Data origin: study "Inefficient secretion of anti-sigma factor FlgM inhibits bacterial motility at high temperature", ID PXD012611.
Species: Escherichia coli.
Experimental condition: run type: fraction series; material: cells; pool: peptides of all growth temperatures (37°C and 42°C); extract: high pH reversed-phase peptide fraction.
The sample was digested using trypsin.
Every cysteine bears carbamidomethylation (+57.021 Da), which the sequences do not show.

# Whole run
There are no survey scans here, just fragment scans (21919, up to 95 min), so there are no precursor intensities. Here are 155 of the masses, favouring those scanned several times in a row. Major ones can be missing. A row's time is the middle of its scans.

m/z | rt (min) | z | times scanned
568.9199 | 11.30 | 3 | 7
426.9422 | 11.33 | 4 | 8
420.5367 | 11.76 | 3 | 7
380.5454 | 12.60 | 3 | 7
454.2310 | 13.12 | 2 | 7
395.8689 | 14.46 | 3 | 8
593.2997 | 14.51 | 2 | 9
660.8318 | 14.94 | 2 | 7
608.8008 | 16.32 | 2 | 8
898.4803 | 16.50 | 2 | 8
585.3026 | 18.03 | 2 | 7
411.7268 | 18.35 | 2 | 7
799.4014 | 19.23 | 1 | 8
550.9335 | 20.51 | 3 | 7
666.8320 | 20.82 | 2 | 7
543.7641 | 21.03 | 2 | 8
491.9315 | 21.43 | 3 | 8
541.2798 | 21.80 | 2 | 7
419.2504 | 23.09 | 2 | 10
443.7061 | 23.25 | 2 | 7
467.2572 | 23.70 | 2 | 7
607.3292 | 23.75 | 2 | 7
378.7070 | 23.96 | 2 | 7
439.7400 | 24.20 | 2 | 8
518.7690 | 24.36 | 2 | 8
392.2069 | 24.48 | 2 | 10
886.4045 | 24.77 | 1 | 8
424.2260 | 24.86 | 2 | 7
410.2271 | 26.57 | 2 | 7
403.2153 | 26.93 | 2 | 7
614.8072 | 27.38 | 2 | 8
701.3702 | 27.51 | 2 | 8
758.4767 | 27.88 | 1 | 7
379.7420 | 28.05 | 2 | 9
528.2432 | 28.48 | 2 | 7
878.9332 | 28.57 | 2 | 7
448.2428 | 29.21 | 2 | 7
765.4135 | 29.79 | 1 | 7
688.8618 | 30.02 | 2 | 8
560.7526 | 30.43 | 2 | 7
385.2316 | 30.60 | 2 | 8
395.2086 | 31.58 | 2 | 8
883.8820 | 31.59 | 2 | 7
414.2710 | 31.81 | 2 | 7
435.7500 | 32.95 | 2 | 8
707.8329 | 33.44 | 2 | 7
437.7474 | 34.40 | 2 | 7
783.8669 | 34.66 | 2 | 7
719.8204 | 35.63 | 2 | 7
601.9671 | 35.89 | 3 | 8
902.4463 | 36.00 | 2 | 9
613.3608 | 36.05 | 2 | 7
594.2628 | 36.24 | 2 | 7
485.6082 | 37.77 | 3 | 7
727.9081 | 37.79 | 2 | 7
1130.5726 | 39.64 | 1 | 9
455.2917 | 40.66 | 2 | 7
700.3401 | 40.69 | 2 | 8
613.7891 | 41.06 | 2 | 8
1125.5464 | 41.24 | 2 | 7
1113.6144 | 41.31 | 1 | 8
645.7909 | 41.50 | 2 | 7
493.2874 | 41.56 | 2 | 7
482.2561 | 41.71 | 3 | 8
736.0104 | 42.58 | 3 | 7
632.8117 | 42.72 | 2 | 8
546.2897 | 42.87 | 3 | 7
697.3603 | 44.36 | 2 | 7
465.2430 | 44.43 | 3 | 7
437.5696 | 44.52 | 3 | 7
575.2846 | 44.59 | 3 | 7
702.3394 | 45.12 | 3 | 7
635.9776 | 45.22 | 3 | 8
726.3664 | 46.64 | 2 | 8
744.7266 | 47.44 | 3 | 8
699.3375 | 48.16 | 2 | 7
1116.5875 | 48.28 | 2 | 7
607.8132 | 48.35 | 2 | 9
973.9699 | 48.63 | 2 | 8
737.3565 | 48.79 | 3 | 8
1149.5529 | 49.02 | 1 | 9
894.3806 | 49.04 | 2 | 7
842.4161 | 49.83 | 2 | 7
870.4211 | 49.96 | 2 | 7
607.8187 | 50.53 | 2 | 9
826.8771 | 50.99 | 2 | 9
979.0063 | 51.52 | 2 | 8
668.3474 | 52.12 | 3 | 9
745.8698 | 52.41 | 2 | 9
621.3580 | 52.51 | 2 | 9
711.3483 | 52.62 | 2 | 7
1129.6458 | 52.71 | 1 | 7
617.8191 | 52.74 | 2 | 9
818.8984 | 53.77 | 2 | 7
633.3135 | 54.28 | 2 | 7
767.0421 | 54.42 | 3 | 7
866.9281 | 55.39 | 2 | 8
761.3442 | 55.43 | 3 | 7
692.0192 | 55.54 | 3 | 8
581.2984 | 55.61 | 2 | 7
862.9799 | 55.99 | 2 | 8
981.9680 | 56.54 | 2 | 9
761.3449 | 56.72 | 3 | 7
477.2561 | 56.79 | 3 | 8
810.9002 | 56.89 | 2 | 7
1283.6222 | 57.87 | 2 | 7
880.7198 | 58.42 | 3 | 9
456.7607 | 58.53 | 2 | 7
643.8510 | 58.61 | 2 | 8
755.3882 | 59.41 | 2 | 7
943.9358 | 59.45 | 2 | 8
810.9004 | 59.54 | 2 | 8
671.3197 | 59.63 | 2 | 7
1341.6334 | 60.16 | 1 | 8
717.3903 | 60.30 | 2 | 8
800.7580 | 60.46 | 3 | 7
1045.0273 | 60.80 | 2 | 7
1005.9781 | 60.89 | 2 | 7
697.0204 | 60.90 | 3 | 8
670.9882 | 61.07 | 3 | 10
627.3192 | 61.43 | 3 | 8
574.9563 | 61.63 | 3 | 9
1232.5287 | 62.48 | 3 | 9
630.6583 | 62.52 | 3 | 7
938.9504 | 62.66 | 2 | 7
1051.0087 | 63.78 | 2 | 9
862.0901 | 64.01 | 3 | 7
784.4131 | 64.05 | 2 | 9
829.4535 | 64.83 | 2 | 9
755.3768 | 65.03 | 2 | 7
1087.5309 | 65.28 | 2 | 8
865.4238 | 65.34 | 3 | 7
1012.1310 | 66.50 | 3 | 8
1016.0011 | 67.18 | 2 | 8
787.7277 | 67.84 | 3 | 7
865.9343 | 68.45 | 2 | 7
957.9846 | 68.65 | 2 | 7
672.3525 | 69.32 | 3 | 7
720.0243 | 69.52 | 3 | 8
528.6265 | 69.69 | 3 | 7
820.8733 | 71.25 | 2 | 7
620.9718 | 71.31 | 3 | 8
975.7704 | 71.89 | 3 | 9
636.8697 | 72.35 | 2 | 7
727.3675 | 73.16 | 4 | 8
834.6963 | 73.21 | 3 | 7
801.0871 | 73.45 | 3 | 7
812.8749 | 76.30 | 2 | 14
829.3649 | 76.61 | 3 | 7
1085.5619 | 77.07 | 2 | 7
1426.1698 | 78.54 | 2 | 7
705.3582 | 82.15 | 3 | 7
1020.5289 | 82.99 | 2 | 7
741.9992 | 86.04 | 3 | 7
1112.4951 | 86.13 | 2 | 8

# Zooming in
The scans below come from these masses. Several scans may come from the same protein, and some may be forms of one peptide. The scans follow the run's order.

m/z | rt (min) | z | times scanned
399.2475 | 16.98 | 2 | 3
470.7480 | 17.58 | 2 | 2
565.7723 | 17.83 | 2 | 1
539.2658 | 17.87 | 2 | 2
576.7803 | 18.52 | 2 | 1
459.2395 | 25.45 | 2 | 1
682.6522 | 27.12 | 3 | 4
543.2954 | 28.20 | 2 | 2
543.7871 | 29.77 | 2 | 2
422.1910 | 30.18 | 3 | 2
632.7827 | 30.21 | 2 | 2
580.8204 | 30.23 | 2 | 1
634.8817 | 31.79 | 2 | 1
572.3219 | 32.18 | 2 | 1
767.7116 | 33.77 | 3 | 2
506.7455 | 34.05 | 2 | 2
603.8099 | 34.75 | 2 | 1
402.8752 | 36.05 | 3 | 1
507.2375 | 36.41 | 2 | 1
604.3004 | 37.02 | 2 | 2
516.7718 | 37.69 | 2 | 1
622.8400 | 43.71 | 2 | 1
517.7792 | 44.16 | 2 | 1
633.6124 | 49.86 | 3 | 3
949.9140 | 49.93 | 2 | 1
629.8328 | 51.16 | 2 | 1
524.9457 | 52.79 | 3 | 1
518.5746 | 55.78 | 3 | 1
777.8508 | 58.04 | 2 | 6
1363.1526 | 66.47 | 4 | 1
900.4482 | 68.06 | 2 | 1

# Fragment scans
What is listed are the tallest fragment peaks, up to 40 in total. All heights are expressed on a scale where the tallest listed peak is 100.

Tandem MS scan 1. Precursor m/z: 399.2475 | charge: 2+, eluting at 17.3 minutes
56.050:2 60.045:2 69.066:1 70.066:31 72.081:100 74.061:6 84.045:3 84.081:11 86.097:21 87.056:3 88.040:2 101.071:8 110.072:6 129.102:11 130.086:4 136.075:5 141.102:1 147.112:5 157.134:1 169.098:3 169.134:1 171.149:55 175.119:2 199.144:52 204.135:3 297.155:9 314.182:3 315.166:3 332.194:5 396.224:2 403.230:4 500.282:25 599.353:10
Candidate peptides:
  VVVPAQGK (99%)
Assignments: {"147.112": "y1", "204.135": "y2", "332.194": "y3", "403.230": "y4", "500.282": "y5", "599.353": "y6", "199.144": "b2", "129.102": "y1-H2O", "130.086": "y1-NH3", "314.182": "y3-H2O", "315.166": "y3-NH3", "171.149": "a2", "141.102": "int PA-CO", "169.098": "int PA", "297.155": "int PAQ", "396.224": "int VPAQ", "70.066": "Imm-P", "72.081": "Imm-V", "84.045": "Imm-Q-NH3", "84.081": "Imm-K-NH3", "101.071": "Imm-Q"}

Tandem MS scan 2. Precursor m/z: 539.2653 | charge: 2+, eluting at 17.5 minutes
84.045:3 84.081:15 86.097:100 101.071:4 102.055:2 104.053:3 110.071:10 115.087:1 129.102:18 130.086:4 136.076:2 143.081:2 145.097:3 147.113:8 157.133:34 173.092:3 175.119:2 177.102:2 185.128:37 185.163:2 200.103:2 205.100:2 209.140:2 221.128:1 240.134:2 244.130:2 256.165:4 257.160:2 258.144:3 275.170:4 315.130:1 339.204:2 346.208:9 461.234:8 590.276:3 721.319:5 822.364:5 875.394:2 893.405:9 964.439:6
Candidate peptides:
  IAATMEN[Deamidated]AQK (99%)
Assignments: {"147.113": "y1", "275.170": "y2", "346.208": "y3", "461.234": "y4", "590.276": "y5", "721.319": "y6", "822.364": "y7", "893.405": "y8", "964.439": "y9", "185.128": "b2", "256.165": "b3", "129.102": "y1-H2O", "130.086": "y1-NH3", "257.160": "y2-H2O", "258.144": "y2-NH3", "875.394": "y8-H2O", "339.204": "b4-H2O", "157.133": "a2", "115.087": "int AA-CO", "143.081": "int AA", "145.097": "int AT-CO", "173.092": "int AT", "200.103": "int AQ", "244.130": "int AAT", "315.130": "int N[Deamidated]AQ", "84.045": "Imm-E-H2O", "84.081": "Imm-K-NH3", "86.097": "Imm-L/I", "101.071": "Imm-Q", "102.055": "Imm-E", "104.053": "Imm-M"}

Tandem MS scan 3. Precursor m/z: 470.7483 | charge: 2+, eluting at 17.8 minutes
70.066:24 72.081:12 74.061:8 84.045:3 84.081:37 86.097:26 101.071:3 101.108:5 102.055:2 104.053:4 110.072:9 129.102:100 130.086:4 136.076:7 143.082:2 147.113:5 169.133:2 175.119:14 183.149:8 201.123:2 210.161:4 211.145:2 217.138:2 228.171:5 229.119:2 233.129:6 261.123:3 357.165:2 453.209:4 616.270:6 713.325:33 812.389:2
Candidate peptides:
  KVPYYDR (99%)
Assignments: {"175.119": "y1", "453.209": "y3", "616.270": "y4", "713.325": "y5", "357.165": "y5 2+", "812.389": "y6", "228.171": "b2", "210.161": "b2-H2O", "211.145": "b2-NH3", "101.108": "a1", "70.066": "Imm-P", "72.081": "Imm-V", "84.081": "Imm-K-NH3", "136.076": "Imm-Y"}

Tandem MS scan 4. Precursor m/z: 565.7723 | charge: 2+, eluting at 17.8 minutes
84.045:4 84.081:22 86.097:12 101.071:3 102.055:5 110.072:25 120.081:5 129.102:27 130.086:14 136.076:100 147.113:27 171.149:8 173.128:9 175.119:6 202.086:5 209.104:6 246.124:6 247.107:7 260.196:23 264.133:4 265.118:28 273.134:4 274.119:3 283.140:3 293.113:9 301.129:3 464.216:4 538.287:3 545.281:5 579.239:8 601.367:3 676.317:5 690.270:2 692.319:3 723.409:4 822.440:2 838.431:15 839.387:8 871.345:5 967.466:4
Candidate peptides:
  YEN[Deamidated]GKYDIK (99%)
Assignments: {"147.113": "y1", "260.196": "y2", "538.287": "y4", "723.409": "y6", "838.431": "y7", "967.466": "y8", "293.113": "b2", "871.345": "b7", "129.102": "y1-H2O", "130.086": "y1-NH3", "265.118": "a2", "464.216": "int N[Deamidated]GKY", "84.045": "Imm-E-H2O", "84.081": "Imm-K-NH3", "86.097": "Imm-L/I", "102.055": "Imm-E", "136.076": "Imm-Y"}

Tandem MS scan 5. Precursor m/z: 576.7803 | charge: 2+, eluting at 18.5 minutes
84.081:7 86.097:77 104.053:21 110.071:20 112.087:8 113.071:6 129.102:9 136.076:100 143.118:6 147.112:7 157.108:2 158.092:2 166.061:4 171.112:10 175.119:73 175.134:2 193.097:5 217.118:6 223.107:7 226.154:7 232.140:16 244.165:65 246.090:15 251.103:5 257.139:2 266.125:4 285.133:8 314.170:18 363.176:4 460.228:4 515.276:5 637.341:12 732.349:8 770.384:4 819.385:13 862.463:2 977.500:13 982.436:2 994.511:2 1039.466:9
Candidate peptides:
  LGYSGNTTDPK (99%)
Assignments: {"147.112": "y1", "244.165": "y2", "732.349": "y7", "819.385": "y8", "1039.466": "y10", "171.112": "b2", "129.102": "y1-H2O", "226.154": "y2-H2O", "143.118": "a2", "223.107": "int YS-CO", "251.103": "int YS", "84.081": "Imm-K-NH3", "86.097": "Imm-L/I", "136.076": "Imm-Y"}
Another precursor seems to contribute: MNIRPLHDR, 2+, precursor 576.31. Ions: y1 175.119, b2 246.090, b4 515.276, y5 637.341, b7 862.463, b8 977.500

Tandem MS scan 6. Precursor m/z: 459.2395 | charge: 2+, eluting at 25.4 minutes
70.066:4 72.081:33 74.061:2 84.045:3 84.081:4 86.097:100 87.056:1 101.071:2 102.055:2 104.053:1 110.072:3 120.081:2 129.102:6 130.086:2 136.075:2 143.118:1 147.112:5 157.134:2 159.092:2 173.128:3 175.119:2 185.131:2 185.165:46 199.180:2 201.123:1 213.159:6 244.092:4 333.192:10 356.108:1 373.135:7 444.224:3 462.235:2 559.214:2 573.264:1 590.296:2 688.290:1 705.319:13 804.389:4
Candidate peptides: unassigned

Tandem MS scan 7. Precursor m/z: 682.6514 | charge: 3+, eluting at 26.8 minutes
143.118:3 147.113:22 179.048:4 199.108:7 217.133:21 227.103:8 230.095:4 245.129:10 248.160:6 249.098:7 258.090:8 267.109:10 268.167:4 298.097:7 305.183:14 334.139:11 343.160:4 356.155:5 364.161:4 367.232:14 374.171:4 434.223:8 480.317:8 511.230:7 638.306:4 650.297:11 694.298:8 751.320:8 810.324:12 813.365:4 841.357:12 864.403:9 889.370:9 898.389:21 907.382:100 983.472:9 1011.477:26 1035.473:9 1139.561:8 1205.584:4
Candidate peptides:
  FPEHCGIGIKPCSEEGTK (99%)
Assignments: {"147.113": "y1", "248.160": "y2", "305.183": "y3", "434.223": "y4", "650.297": "y6", "810.324": "y7", "907.382": "y8", "1035.473": "y9", "1205.584": "y11", "245.129": "b2", "374.171": "b3", "511.230": "b4", "841.357": "b7", "898.389": "b8", "1011.477": "b9", "1139.561": "b10", "889.370": "y8-H2O", "356.155": "b3-H2O", "217.133": "a2", "813.365": "a7", "983.472": "a9", "199.108": "int PE-CO", "227.103": "int PE", "230.095": "int PC-CO", "249.098": "int EH-H2O", "258.090": "int PC", "267.109": "int EH", "298.097": "int HC", "364.161": "int PEH", "694.298": "int PEHCGI"}

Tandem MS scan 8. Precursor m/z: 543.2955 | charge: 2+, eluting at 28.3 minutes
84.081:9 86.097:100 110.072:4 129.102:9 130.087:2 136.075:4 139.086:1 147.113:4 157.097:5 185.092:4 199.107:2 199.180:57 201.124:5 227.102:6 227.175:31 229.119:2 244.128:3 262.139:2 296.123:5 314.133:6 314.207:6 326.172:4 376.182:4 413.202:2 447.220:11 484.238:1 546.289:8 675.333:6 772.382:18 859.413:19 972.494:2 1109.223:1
Candidate peptides:
  LLSPEVANDK (99%)
Assignments: {"147.113": "y1", "262.139": "y2", "376.182": "y3", "447.220": "y4", "546.289": "y5", "675.333": "y6", "772.382": "y7", "859.413": "y8", "972.494": "y9", "227.175": "b2", "314.207": "b3", "129.102": "y1-H2O", "130.087": "y1-NH3", "244.128": "y2-H2O", "199.180": "a2", "157.097": "int SP-CO", "185.092": "int SP", "199.107": "int PE-CO", "201.124": "int LS", "227.102": "int PE", "229.119": "int EV", "296.123": "int SPE-H2O", "314.133": "int SPE", "326.172": "int PEV", "413.202": "int SPEV", "84.081": "Imm-K-NH3", "86.097": "Imm-L/I"}

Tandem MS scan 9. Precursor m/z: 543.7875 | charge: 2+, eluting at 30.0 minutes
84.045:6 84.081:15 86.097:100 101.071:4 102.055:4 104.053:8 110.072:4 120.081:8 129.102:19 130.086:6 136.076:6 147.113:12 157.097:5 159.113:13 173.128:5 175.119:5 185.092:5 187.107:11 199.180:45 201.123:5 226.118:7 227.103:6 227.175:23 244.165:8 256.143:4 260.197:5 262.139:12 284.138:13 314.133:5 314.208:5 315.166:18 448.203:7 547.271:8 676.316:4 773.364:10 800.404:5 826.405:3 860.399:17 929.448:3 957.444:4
Relative to scan 8, this peptide measures about 0.98 Da heavier. Shared peaks include that scan's b2, b3, y1 and y2. Moved by the same mass: scan 8's y4 to 448.203, y5 to 547.271, y6 to 676.316, y7 to 773.364, y8 to 860.399.
Candidate peptides:
  LLSPEVAN[Deamidated]DK (98%)
Assignments: {"147.113": "y1", "262.139": "y2", "448.203": "y4", "547.271": "y5", "676.316": "y6", "773.364": "y7", "860.399": "y8", "227.175": "b2", "314.208": "b3", "129.102": "y1-H2O", "130.086": "y1-NH3", "199.180": "a2", "157.097": "int SP-CO", "173.128": "int LS-CO", "185.092": "int SP", "201.123": "int LS", "227.103": "int PE", "314.133": "int SPE", "84.045": "Imm-E-H2O", "84.081": "Imm-K-NH3", "86.097": "Imm-L/I", "102.055": "Imm-E"}

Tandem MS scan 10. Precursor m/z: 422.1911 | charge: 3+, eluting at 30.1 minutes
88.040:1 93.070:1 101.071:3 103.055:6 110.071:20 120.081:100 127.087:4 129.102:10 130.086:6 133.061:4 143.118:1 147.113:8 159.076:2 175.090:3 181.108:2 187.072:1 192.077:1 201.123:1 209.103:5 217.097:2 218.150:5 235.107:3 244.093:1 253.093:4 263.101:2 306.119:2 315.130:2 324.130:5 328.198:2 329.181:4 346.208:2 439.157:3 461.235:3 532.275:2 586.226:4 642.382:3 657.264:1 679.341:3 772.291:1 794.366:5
Candidate peptides:
  FDAHDFADQAK (99%)
Assignments: {"147.113": "y1", "218.150": "y2", "346.208": "y3", "461.235": "y4", "532.275": "y5", "679.341": "y6", "794.366": "y7", "263.101": "b2", "586.226": "b5", "129.102": "y1-H2O", "130.086": "y1-NH3", "201.123": "y2-NH3", "328.198": "y3-H2O", "329.181": "y3-NH3", "235.107": "a2", "159.076": "int DA-CO", "181.108": "int AH-CO", "187.072": "int DA", "209.103": "int AH", "244.093": "int DQ", "253.093": "int HD", "315.130": "int ADQ", "324.130": "int DAH", "439.157": "int DAHD", "88.040": "Imm-D", "101.071": "Imm-Q", "110.071": "Imm-H", "120.081": "Imm-F"}

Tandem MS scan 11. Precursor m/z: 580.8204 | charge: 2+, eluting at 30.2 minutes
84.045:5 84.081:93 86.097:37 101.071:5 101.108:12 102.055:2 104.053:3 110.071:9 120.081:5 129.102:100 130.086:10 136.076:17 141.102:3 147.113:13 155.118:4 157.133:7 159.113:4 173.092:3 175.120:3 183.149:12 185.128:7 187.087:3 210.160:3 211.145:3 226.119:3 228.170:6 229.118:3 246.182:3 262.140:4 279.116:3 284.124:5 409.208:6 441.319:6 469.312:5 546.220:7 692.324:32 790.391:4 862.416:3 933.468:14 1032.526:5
Candidate peptides:
  KVAGIPGEFDK (99%)
Assignments: {"147.113": "y1", "262.140": "y2", "409.208": "y3", "692.324": "y6", "933.468": "y9", "1032.526": "y10", "228.170": "b2", "469.312": "b5", "129.102": "y1-H2O", "130.086": "y1-NH3", "210.160": "b2-H2O", "211.145": "b2-NH3", "101.108": "a1", "441.319": "a5", "284.124": "int PGE", "546.220": "int PGEFD", "84.045": "Imm-E-H2O", "84.081": "Imm-K-NH3", "86.097": "Imm-L/I", "102.055": "Imm-E", "120.081": "Imm-F"}

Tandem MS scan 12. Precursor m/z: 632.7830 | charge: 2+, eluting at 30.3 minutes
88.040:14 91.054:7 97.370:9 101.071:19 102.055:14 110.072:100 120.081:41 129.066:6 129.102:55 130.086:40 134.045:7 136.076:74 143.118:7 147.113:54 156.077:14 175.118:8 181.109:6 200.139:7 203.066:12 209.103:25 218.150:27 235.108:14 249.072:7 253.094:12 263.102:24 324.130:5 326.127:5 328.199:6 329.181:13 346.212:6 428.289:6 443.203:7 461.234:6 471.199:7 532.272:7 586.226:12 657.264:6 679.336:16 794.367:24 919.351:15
Same neutral mass as scan 10, at another charge and at about the same time. Recurring here: scan 10's b5, y1, y2, y3, y4, y5, y6 and y7.
Candidate peptides:
  FDAHDFADQAK (99%)
Assignments: {"147.113": "y1", "218.150": "y2", "346.212": "y3", "461.234": "y4", "532.272": "y5", "679.336": "y6", "794.367": "y7", "263.102": "b2", "471.199": "b4", "586.226": "b5", "919.351": "b8", "129.102": "y1-H2O", "130.086": "y1-NH3", "200.139": "y2-H2O", "328.199": "y3-H2O", "329.181": "y3-NH3", "235.108": "a2", "443.203": "a4", "181.109": "int AH-CO", "209.103": "int AH", "253.094": "int HD", "324.130": "int DAH", "88.040": "Imm-D", "101.071": "Imm-Q", "110.072": "Imm-H", "120.081": "Imm-F"}

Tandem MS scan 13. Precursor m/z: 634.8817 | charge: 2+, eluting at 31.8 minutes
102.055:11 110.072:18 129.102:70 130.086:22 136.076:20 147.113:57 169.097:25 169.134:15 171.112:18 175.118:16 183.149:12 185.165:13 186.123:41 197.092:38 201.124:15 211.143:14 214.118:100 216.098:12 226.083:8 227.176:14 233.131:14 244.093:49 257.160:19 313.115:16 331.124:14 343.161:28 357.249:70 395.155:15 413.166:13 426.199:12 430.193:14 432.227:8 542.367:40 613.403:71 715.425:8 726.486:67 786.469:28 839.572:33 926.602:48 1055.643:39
Candidate peptides:
  VNESLLAGKPIK (99%)
Assignments: {"147.113": "y1", "357.249": "y3", "542.367": "y5", "613.403": "y6", "726.486": "y7", "839.572": "y8", "926.602": "y9", "1055.643": "y10", "214.118": "b2", "343.161": "b3", "430.193": "b4", "129.102": "y1-H2O", "130.086": "y1-NH3", "197.092": "b2-NH3", "413.166": "b4-NH3", "186.123": "a2", "183.149": "int PI-CO", "201.124": "int SL", "211.143": "int PI", "216.098": "int NE-CO", "226.083": "int NE-H2O", "227.176": "int LL", "244.093": "int NE", "257.160": "int AGK", "313.115": "int NES-H2O", "331.124": "int NES", "102.055": "Imm-E"}

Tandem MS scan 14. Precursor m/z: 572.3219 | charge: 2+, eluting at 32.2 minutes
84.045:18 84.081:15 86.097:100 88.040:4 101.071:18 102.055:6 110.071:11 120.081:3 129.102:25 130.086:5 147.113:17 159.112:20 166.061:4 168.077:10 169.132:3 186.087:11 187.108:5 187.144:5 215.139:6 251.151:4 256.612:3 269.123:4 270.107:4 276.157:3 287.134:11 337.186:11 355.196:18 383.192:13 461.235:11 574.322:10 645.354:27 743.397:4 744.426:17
Candidate peptides:
  QGTLVAINAEK (99%)
Assignments: {"147.113": "y1", "276.157": "y2", "461.235": "y4", "574.322": "y5", "645.354": "y6", "744.426": "y7", "186.087": "b2", "287.134": "b3", "129.102": "y1-H2O", "130.086": "y1-NH3", "168.077": "b2-H2O", "269.123": "b3-H2O", "270.107": "b3-NH3", "383.192": "b4-NH3", "101.071": "a1", "187.144": "int TL-CO", "215.139": "int TL", "84.045": "Imm-E-H2O", "84.081": "Imm-K-NH3", "86.097": "Imm-L/I", "102.055": "Imm-E"}

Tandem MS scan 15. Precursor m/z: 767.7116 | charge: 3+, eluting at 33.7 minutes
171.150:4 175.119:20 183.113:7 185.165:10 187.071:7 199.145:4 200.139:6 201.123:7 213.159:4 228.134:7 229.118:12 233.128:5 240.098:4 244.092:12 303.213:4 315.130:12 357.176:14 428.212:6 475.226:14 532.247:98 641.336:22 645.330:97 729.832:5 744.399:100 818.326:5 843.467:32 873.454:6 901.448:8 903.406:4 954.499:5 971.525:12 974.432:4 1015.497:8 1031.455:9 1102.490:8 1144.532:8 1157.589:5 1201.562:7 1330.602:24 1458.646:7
Candidate peptides:
  LDQAGRPYNEGEQVVIGGNER (99%)
Assignments: {"175.119": "y1", "475.226": "y4", "532.247": "y5", "645.330": "y6", "744.399": "y7", "843.467": "y8", "971.525": "y9", "1157.589": "y11", "229.118": "b2", "357.176": "b3", "428.212": "b4", "641.336": "b6", "901.448": "b8", "1015.497": "b9", "1144.532": "b10", "1201.562": "b11", "1330.602": "b12", "1458.646": "b13", "729.832": "b13 2+", "954.499": "y9-NH3", "201.123": "a2", "873.454": "a8", "171.150": "int VV-CO", "185.165": "int VI-CO", "187.071": "int EG", "199.145": "int VV", "200.139": "int QV-CO", "213.159": "int VI", "228.134": "int QV", "244.092": "int DQ", "315.130": "int DQA"}

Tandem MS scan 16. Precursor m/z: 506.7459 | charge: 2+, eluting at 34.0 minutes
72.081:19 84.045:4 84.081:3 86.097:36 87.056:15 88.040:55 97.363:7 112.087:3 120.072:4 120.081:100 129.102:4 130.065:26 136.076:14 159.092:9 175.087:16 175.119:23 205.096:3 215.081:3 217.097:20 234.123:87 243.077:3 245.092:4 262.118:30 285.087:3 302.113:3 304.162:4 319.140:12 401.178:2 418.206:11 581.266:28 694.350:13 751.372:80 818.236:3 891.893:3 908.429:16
Candidate peptides:
  NFGLYNER (99%)
Assignments: {"175.119": "y1", "304.162": "y2", "418.206": "y3", "581.266": "y4", "694.350": "y5", "751.372": "y6", "262.118": "b2", "319.140": "b3", "401.178": "y3-NH3", "245.092": "b2-NH3", "302.113": "b3-NH3", "87.056": "a1", "234.123": "a2", "205.096": "int FG", "84.045": "Imm-E-H2O", "86.097": "Imm-L/I", "112.087": "Imm-R-NH3", "120.081": "Imm-F", "136.076": "Imm-Y"}

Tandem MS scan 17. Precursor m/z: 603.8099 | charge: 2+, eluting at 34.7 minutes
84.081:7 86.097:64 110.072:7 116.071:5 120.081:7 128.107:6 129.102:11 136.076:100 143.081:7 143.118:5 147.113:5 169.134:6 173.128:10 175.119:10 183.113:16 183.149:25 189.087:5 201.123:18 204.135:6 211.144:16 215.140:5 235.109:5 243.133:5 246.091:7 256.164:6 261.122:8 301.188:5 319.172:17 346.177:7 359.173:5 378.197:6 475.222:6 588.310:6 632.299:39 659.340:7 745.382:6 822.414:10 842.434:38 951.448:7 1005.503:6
Candidate peptides:
  AAIEYAIANDR (99%)
Assignments: {"175.119": "y1", "475.222": "y4", "588.310": "y5", "659.340": "y6", "822.414": "y7", "951.448": "y8", "143.081": "b2", "256.164": "b3", "215.140": "int IE-CO", "235.109": "int YA", "243.133": "int IE", "86.097": "Imm-L/I", "136.076": "Imm-Y"}

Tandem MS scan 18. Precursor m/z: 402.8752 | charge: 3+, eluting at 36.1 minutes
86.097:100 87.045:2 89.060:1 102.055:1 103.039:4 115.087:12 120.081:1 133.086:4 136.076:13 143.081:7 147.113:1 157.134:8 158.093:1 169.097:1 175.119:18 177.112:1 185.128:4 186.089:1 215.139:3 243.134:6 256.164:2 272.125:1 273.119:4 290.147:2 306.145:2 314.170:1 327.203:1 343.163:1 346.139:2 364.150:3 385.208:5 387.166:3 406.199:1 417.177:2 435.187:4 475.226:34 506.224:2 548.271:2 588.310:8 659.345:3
The same neutral mass as scan 17, in a different charge state. Recurring here: scan 17's b2, b3, y1, y4, y5 and y6.
Candidate peptides:
  AAIEYAIANDR (99%)
Assignments: {"175.119": "y1", "290.147": "y2", "475.226": "y4", "588.310": "y5", "659.345": "y6", "143.081": "b2", "256.164": "b3", "385.208": "b4", "548.271": "b5", "158.093": "y1-NH3", "273.119": "y2-NH3", "387.166": "y3-NH3", "115.087": "a2", "157.134": "int AI-CO", "185.128": "int AI", "186.089": "int AN", "215.139": "int IE-CO", "243.134": "int IE", "314.170": "int AIE", "346.139": "int EYA-H2O", "364.150": "int EYA", "406.199": "int IEY", "86.097": "Imm-L/I", "102.055": "Imm-E", "136.076": "Imm-Y"}

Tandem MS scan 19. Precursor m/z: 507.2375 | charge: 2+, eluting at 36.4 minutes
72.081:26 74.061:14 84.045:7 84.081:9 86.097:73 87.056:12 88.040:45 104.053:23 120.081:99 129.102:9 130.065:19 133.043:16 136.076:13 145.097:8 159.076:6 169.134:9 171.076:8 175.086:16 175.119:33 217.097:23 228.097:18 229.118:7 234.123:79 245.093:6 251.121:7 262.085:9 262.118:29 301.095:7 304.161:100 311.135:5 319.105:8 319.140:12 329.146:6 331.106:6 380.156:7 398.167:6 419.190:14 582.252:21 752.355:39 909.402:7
Against scan 16, this peptide measures about 0.98 Da heavier. Shared peaks include that scan's b2, b3, y1 and y2. Shifted by that mass: that scan's y3 to 419.190, y4 to 582.252, y6 to 752.355.
Candidate peptides:
  NFGLYN[Deamidated]ER (99%)
Assignments: {"175.119": "y1", "304.161": "y2", "419.190": "y3", "582.252": "y4", "752.355": "y6", "262.118": "b2", "319.140": "b3", "245.093": "b2-NH3", "87.056": "a1", "234.123": "a2", "84.045": "Imm-E-H2O", "86.097": "Imm-L/I", "120.081": "Imm-F", "136.076": "Imm-Y"}

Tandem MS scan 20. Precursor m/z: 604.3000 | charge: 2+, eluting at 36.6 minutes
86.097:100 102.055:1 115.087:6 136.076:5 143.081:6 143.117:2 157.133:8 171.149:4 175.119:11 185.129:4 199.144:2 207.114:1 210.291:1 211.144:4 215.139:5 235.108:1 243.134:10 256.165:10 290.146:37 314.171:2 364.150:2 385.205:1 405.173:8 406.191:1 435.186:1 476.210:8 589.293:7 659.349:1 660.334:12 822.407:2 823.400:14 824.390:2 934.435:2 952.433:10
Compared with scan 17, this peptide measures about 0.98 Da heavier. The peaks in common include that scan's b2, b3 and y1. Shifted by that mass: that scan's y4 to 476.210, y5 to 589.293, y6 to 660.334, y7 to 823.400, y8 to 952.433.
Candidate peptides:
  AAIEYAIAN[Deamidated]DR (99%)
Assignments: {"175.119": "y1", "290.146": "y2", "405.173": "y3", "476.210": "y4", "589.293": "y5", "660.334": "y6", "823.400": "y7", "952.433": "y8", "143.081": "b2", "256.165": "b3", "385.205": "b4", "934.435": "y8-H2O", "115.087": "a2", "157.133": "int AI-CO", "185.129": "int AI", "207.114": "int YA-CO", "215.139": "int IE-CO", "235.108": "int YA", "243.134": "int IE", "314.171": "int AIE", "364.150": "int EYA", "86.097": "Imm-L/I", "102.055": "Imm-E", "136.076": "Imm-Y"}

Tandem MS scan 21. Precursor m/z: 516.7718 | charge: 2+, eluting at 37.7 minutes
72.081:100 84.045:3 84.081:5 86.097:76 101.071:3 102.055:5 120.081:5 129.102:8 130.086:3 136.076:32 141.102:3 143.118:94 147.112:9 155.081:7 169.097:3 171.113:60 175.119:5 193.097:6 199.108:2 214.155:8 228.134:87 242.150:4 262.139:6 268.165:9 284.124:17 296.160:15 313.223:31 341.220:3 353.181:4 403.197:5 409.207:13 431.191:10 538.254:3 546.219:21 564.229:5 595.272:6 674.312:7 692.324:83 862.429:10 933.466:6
Relative to scan 11, this peptide measures about 128.10 Da lighter. Recurring here: scan 11's y1, y2, y3, y6 and y9. Moved by the same mass: scan 11's b5 to 341.220 (b4 here).
Candidate peptides:
  VAGIPGEFDK (99%)
Assignments: {"147.112": "y1", "262.139": "y2", "409.207": "y3", "538.254": "y4", "595.272": "y5", "692.324": "y6", "862.429": "y8", "933.466": "y9", "171.113": "b2", "228.134": "b3", "341.220": "b4", "129.102": "y1-H2O", "130.086": "y1-NH3", "674.312": "y6-H2O", "143.118": "a2", "313.223": "a4", "155.081": "int PG", "242.150": "int AGI", "268.165": "int GIP", "284.124": "int PGE", "431.191": "int PGEF", "546.219": "int PGEFD", "72.081": "Imm-V", "84.045": "Imm-E-H2O", "84.081": "Imm-K-NH3", "86.097": "Imm-L/I", "102.055": "Imm-E", "120.081": "Imm-F"}

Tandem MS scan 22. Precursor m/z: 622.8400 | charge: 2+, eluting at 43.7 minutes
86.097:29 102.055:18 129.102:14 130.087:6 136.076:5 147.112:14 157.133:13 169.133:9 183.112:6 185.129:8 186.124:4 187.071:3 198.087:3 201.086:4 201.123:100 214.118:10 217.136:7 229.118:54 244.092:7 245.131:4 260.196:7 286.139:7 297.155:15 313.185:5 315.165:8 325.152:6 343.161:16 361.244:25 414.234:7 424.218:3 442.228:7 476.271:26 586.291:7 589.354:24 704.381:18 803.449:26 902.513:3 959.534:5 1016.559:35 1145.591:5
Candidate peptides: unknown

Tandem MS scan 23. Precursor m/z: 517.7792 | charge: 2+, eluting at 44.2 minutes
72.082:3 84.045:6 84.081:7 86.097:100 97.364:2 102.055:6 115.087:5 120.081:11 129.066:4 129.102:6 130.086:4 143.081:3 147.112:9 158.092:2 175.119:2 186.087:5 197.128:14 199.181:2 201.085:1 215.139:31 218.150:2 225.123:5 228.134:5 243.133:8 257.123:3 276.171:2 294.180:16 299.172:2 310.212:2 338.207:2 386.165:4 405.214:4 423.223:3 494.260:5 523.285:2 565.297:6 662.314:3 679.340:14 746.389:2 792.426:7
Candidate peptides:
  ELINAAEFK (99%)
Assignments: {"147.112": "y1", "294.180": "y2", "423.223": "y3", "494.260": "y4", "565.297": "y5", "679.340": "y6", "792.426": "y7", "243.133": "b2", "129.102": "y1-H2O", "130.086": "y1-NH3", "276.171": "y2-H2O", "405.214": "y3-H2O", "662.314": "y6-NH3", "225.123": "b2-H2O", "338.207": "b3-H2O", "523.285": "b5-H2O", "102.055": "a1", "215.139": "a2", "115.087": "int AA-CO", "143.081": "int AA", "158.092": "int NA-CO", "186.087": "int NA", "201.085": "int AE", "228.134": "int IN", "257.123": "int NAA", "299.172": "int INA", "386.165": "int NAAE", "84.045": "Imm-E-H2O", "84.081": "Imm-K-NH3", "86.097": "Imm-L/I", "120.081": "Imm-F"}

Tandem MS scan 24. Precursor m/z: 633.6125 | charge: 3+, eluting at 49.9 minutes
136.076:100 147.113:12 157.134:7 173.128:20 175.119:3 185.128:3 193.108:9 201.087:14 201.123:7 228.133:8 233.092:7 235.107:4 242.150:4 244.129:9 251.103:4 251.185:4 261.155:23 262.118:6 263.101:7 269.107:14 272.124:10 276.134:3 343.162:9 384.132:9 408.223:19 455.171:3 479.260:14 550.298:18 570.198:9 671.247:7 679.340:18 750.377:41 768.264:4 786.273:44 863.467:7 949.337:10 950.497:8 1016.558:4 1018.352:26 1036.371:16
Candidate peptides:
  HMN[Deamidated]ADTDYSIAEAAFNK (99%)
Assignments: {"147.113": "y1", "261.155": "y2", "408.223": "y3", "479.260": "y4", "550.298": "y5", "679.340": "y6", "750.377": "y7", "863.467": "y8", "950.497": "y9", "269.107": "b2", "384.132": "b3", "455.171": "b4", "570.198": "b5", "671.247": "b6", "786.273": "b7", "949.337": "b8", "1036.371": "b9", "244.129": "y2-NH3", "768.264": "b7-H2O", "1018.352": "b9-H2O", "157.134": "int IA-CO", "173.128": "int SI-CO", "185.128": "int IA", "201.087": "int AE", "201.123": "int SI", "233.092": "int YS-H2O", "251.103": "int YS", "262.118": "int FN", "272.124": "int AEA", "343.162": "int AEAA", "136.076": "Imm-Y"}

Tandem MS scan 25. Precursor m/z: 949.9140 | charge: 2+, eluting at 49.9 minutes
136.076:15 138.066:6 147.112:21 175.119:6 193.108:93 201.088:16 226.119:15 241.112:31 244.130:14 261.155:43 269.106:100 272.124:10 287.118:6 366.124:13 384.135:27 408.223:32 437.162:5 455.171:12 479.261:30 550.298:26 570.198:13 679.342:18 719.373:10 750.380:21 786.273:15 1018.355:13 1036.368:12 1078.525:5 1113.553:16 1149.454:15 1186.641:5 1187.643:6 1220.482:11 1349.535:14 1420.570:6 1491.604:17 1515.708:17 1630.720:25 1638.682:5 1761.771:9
Same neutral mass as scan 24, in a different charge state and at about the same time. Shared peaks include that scan's b9, y1, y2, y3, y4, y5, y6 and y7.
Candidate peptides:
  HMN[Deamidated]ADTDYSIAEAAFNK (99%)
Assignments: {"147.112": "y1", "261.155": "y2", "408.223": "y3", "479.261": "y4", "550.298": "y5", "679.342": "y6", "750.380": "y7", "1113.553": "y10", "1515.708": "y14", "1630.720": "y15", "1761.771": "y16", "269.106": "b2", "384.135": "b3", "455.171": "b4", "570.198": "b5", "786.273": "b7", "1036.368": "b9", "1149.454": "b10", "1220.482": "b11", "1349.535": "b12", "1420.570": "b13", "1491.604": "b14", "1638.682": "b15", "244.130": "y2-NH3", "366.124": "b3-H2O", "437.162": "b4-H2O", "1018.355": "b9-H2O", "241.112": "a2", "201.088": "int AE", "272.124": "int AEA", "136.076": "Imm-Y"}

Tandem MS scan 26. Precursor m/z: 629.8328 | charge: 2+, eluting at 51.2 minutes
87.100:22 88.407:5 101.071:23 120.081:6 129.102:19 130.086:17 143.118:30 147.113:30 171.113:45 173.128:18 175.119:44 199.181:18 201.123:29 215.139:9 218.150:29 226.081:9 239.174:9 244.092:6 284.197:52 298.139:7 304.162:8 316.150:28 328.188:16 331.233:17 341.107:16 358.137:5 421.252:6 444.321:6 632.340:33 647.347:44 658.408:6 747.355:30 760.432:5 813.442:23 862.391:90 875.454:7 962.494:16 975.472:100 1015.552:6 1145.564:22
Candidate peptides:
  LGILDDSQLER (99%)
Assignments: {"175.119": "y1", "304.162": "y2", "632.340": "y5", "747.355": "y6", "862.391": "y7", "975.472": "y8", "1145.564": "y10", "171.113": "b2", "284.197": "b3", "143.118": "a2", "101.071": "Imm-Q"}
Another precursor seems to contribute: QNDQIDVLLAK, 2+, precursor 628.85. Ions: y1 147.113, y2 218.150, y3 331.233, b3 358.137, y4 444.321, y6 658.408

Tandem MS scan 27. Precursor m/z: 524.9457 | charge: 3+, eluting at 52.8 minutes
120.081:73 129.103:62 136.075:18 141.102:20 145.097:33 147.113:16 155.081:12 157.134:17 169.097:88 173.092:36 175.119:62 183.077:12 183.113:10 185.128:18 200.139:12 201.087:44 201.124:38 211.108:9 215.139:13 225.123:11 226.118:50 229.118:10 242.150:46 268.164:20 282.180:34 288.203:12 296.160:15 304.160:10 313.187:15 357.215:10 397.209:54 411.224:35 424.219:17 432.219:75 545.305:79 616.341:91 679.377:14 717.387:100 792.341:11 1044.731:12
Candidate peptides:
  EALQVDSLTAIQER (99%)
Assignments: {"175.119": "y1", "304.160": "y2", "432.219": "y3", "545.305": "y4", "616.341": "y5", "717.387": "y6", "201.087": "b2", "183.077": "b2-H2O", "296.160": "b3-H2O", "424.219": "b4-H2O", "173.092": "a2", "157.134": "int AL-CO", "183.113": "int SL-H2O", "185.128": "int AL", "201.124": "int SL", "215.139": "int LT", "242.150": "int LQ", "313.187": "int ALQ"}

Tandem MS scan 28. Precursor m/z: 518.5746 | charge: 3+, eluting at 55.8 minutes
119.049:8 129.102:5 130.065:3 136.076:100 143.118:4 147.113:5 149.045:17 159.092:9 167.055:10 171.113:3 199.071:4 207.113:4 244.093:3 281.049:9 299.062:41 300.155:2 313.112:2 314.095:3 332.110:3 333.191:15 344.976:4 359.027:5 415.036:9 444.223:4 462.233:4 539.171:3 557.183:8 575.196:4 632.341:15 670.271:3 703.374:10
Candidate peptides:
  ENSEDIYAGIEWK (99%)
Assignments: {"147.113": "y1", "333.191": "y2", "462.233": "y3", "632.341": "y5", "703.374": "y6", "244.093": "b2", "575.196": "b5", "129.102": "y1-H2O", "444.223": "y3-H2O", "313.112": "b3-H2O", "314.095": "b3-NH3", "557.183": "b5-H2O", "670.271": "b6-H2O", "143.118": "int GI-CO", "171.113": "int GI", "300.155": "int GIE", "332.110": "int SED", "136.076": "Imm-Y", "159.092": "Imm-W"}

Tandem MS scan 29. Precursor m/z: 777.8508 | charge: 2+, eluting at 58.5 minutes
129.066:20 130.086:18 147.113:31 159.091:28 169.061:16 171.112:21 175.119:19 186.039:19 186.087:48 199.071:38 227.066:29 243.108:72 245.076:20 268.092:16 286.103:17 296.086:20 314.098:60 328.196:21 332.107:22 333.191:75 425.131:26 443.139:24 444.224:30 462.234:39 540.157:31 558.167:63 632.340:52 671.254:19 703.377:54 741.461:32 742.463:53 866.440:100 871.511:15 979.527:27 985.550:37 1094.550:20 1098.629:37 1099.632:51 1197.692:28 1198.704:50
Against scan 28, this peptide measures about 0.99 Da heavier. Recurring here: scan 28's y1, y2, y3, y5 and y6. Shifted by that mass: that scan's b2 to 245.076.
Candidate peptides:
  EN[Deamidated]SEDIYAGIEWK (98%)
Assignments: {"147.113": "y1", "333.191": "y2", "462.234": "y3", "632.340": "y5", "703.377": "y6", "866.440": "y7", "979.527": "y8", "1094.550": "y9", "245.076": "b2", "332.107": "b3", "130.086": "y1-NH3", "444.224": "y3-H2O", "227.066": "b2-H2O", "314.098": "b3-H2O", "443.139": "b4-H2O", "558.167": "b5-H2O", "671.254": "b6-H2O", "129.066": "int AG", "171.112": "int GI", "159.091": "Imm-W"}

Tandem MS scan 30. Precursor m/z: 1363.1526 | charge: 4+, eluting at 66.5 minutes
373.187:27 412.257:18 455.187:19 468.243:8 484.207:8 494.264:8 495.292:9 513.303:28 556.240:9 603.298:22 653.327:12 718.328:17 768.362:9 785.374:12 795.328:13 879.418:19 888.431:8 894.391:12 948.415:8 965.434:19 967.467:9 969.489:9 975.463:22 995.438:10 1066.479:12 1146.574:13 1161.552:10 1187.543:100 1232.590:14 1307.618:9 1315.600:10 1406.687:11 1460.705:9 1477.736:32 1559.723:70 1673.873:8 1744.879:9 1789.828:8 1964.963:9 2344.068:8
Candidate peptides: none found

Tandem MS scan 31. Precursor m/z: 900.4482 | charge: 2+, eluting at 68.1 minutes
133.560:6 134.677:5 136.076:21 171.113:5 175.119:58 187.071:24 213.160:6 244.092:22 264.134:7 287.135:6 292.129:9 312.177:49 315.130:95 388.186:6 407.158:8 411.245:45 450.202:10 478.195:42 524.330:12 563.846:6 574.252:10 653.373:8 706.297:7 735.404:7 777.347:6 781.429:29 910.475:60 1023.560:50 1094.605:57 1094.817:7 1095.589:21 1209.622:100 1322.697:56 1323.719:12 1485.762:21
Candidate peptides:
  ADQYLDALEQEIVHR (99%)
Assignments: {"175.119": "y1", "312.177": "y2", "411.245": "y3", "524.330": "y4", "653.373": "y5", "781.429": "y6", "910.475": "y7", "1023.560": "y8", "1094.605": "y9", "1209.622": "y10", "1322.697": "y11", "1485.762": "y12", "187.071": "b2", "315.130": "b3", "478.195": "b4", "706.297": "b6", "777.347": "b7", "574.252": "b5-NH3", "287.135": "a3", "450.202": "a4", "213.160": "int IV", "244.092": "int DQ", "264.134": "int QY-CO", "292.129": "int QY", "407.158": "int DQY", "136.076": "Imm-Y"}

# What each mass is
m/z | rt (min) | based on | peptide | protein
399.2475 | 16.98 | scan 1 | VVVPAQGK | icd
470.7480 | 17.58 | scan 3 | KVPYYDR | arcB
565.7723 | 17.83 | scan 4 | YEN[Deamidated]GKYDIK | malE
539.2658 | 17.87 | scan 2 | IAATMEN[Deamidated]AQK | malE
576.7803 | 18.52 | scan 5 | LGYSGNTTDPK | potD
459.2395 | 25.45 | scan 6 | unknown | -
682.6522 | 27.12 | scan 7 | FPEHCGIGIKPCSEEGTK | icd
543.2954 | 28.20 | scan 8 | LLSPEVANDK | potD
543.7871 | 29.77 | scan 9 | LLSPEVAN[Deamidated]DK | potD
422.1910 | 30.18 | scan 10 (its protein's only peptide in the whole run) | FDAHDFADQAK | murF (rests on one peptide)
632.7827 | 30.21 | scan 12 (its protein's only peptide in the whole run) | FDAHDFADQAK | murF (rests on one peptide)
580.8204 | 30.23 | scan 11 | KVAGIPGEFDK | pdxB
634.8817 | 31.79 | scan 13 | VNESLLAGKPIK | pdxB
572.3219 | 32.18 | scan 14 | QGTLVAINAEK | wecG
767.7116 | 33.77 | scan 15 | LDQAGRPYNEGEQVVIGGNER | tdk
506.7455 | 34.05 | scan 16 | NFGLYNER | aspC
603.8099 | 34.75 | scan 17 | AAIEYAIANDR | icd
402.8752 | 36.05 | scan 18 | AAIEYAIANDR | icd
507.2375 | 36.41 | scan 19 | NFGLYN[Deamidated]ER | aspC
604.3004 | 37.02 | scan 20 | AAIEYAIAN[Deamidated]DR | icd
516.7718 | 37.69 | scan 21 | VAGIPGEFDK | pdxB
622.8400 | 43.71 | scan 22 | unknown | -
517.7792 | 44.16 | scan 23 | ELINAAEFK | wecG
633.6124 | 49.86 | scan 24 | HMN[Deamidated]ADTDYSIAEAAFNK | malE
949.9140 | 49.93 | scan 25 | HMN[Deamidated]ADTDYSIAEAAFNK | malE
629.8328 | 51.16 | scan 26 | LGILDDSQLER | dnaG
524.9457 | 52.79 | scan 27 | EALQVDSLTAIQER | tdk
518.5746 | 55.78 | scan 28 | ENSEDIYAGIEWK | icd
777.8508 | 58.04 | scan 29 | EN[Deamidated]SEDIYAGIEWK | icd
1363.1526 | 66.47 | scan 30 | unknown | -
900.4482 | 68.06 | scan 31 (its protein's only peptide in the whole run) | ADQYLDALEQEIVHR | hemN (rests on one peptide)

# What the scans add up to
- Scans 1, 7, 17, 18, 20, 28 and 29: 4 peptides of Isocitrate dehydrogenase [NADP] (icd, P08200). These scans cover residues 5-12, 154-166, 190-207 and 212-222 of its 416 residues.
- Scans 2, 4, 24 and 25: 3 peptides of Maltose/maltodextrin-binding periplasmic protein (malE, P0AEY0). These scans cover residues 197-205, 229-245 and 343-352 of its 396 residues.
- Scans 5, 8 and 9: 2 peptides of Spermidine/putrescine-binding periplasmic protein (potD, P0AFK9). These scans cover residues 180-190 and 303-312 of its 348 residues.
- Scans 11, 13 and 21: 3 peptides of Erythronate-4-phosphate dehydrogenase (pdxB, Q8XCR0). These scans cover residues 49-60 and 328-338 of its 378 residues.
- Scans 14 and 23: 2 peptides of UDP-N-acetyl-D-mannosaminuronic acid transferase (wecG, Q8XAQ3). These scans cover residues 38-48 and 60-68 of its 246 residues.
- Scans 15 and 27: 2 peptides of Thymidine kinase (tdk, P23331). These scans cover residues 157-177 and 188-201 of its 205 residues.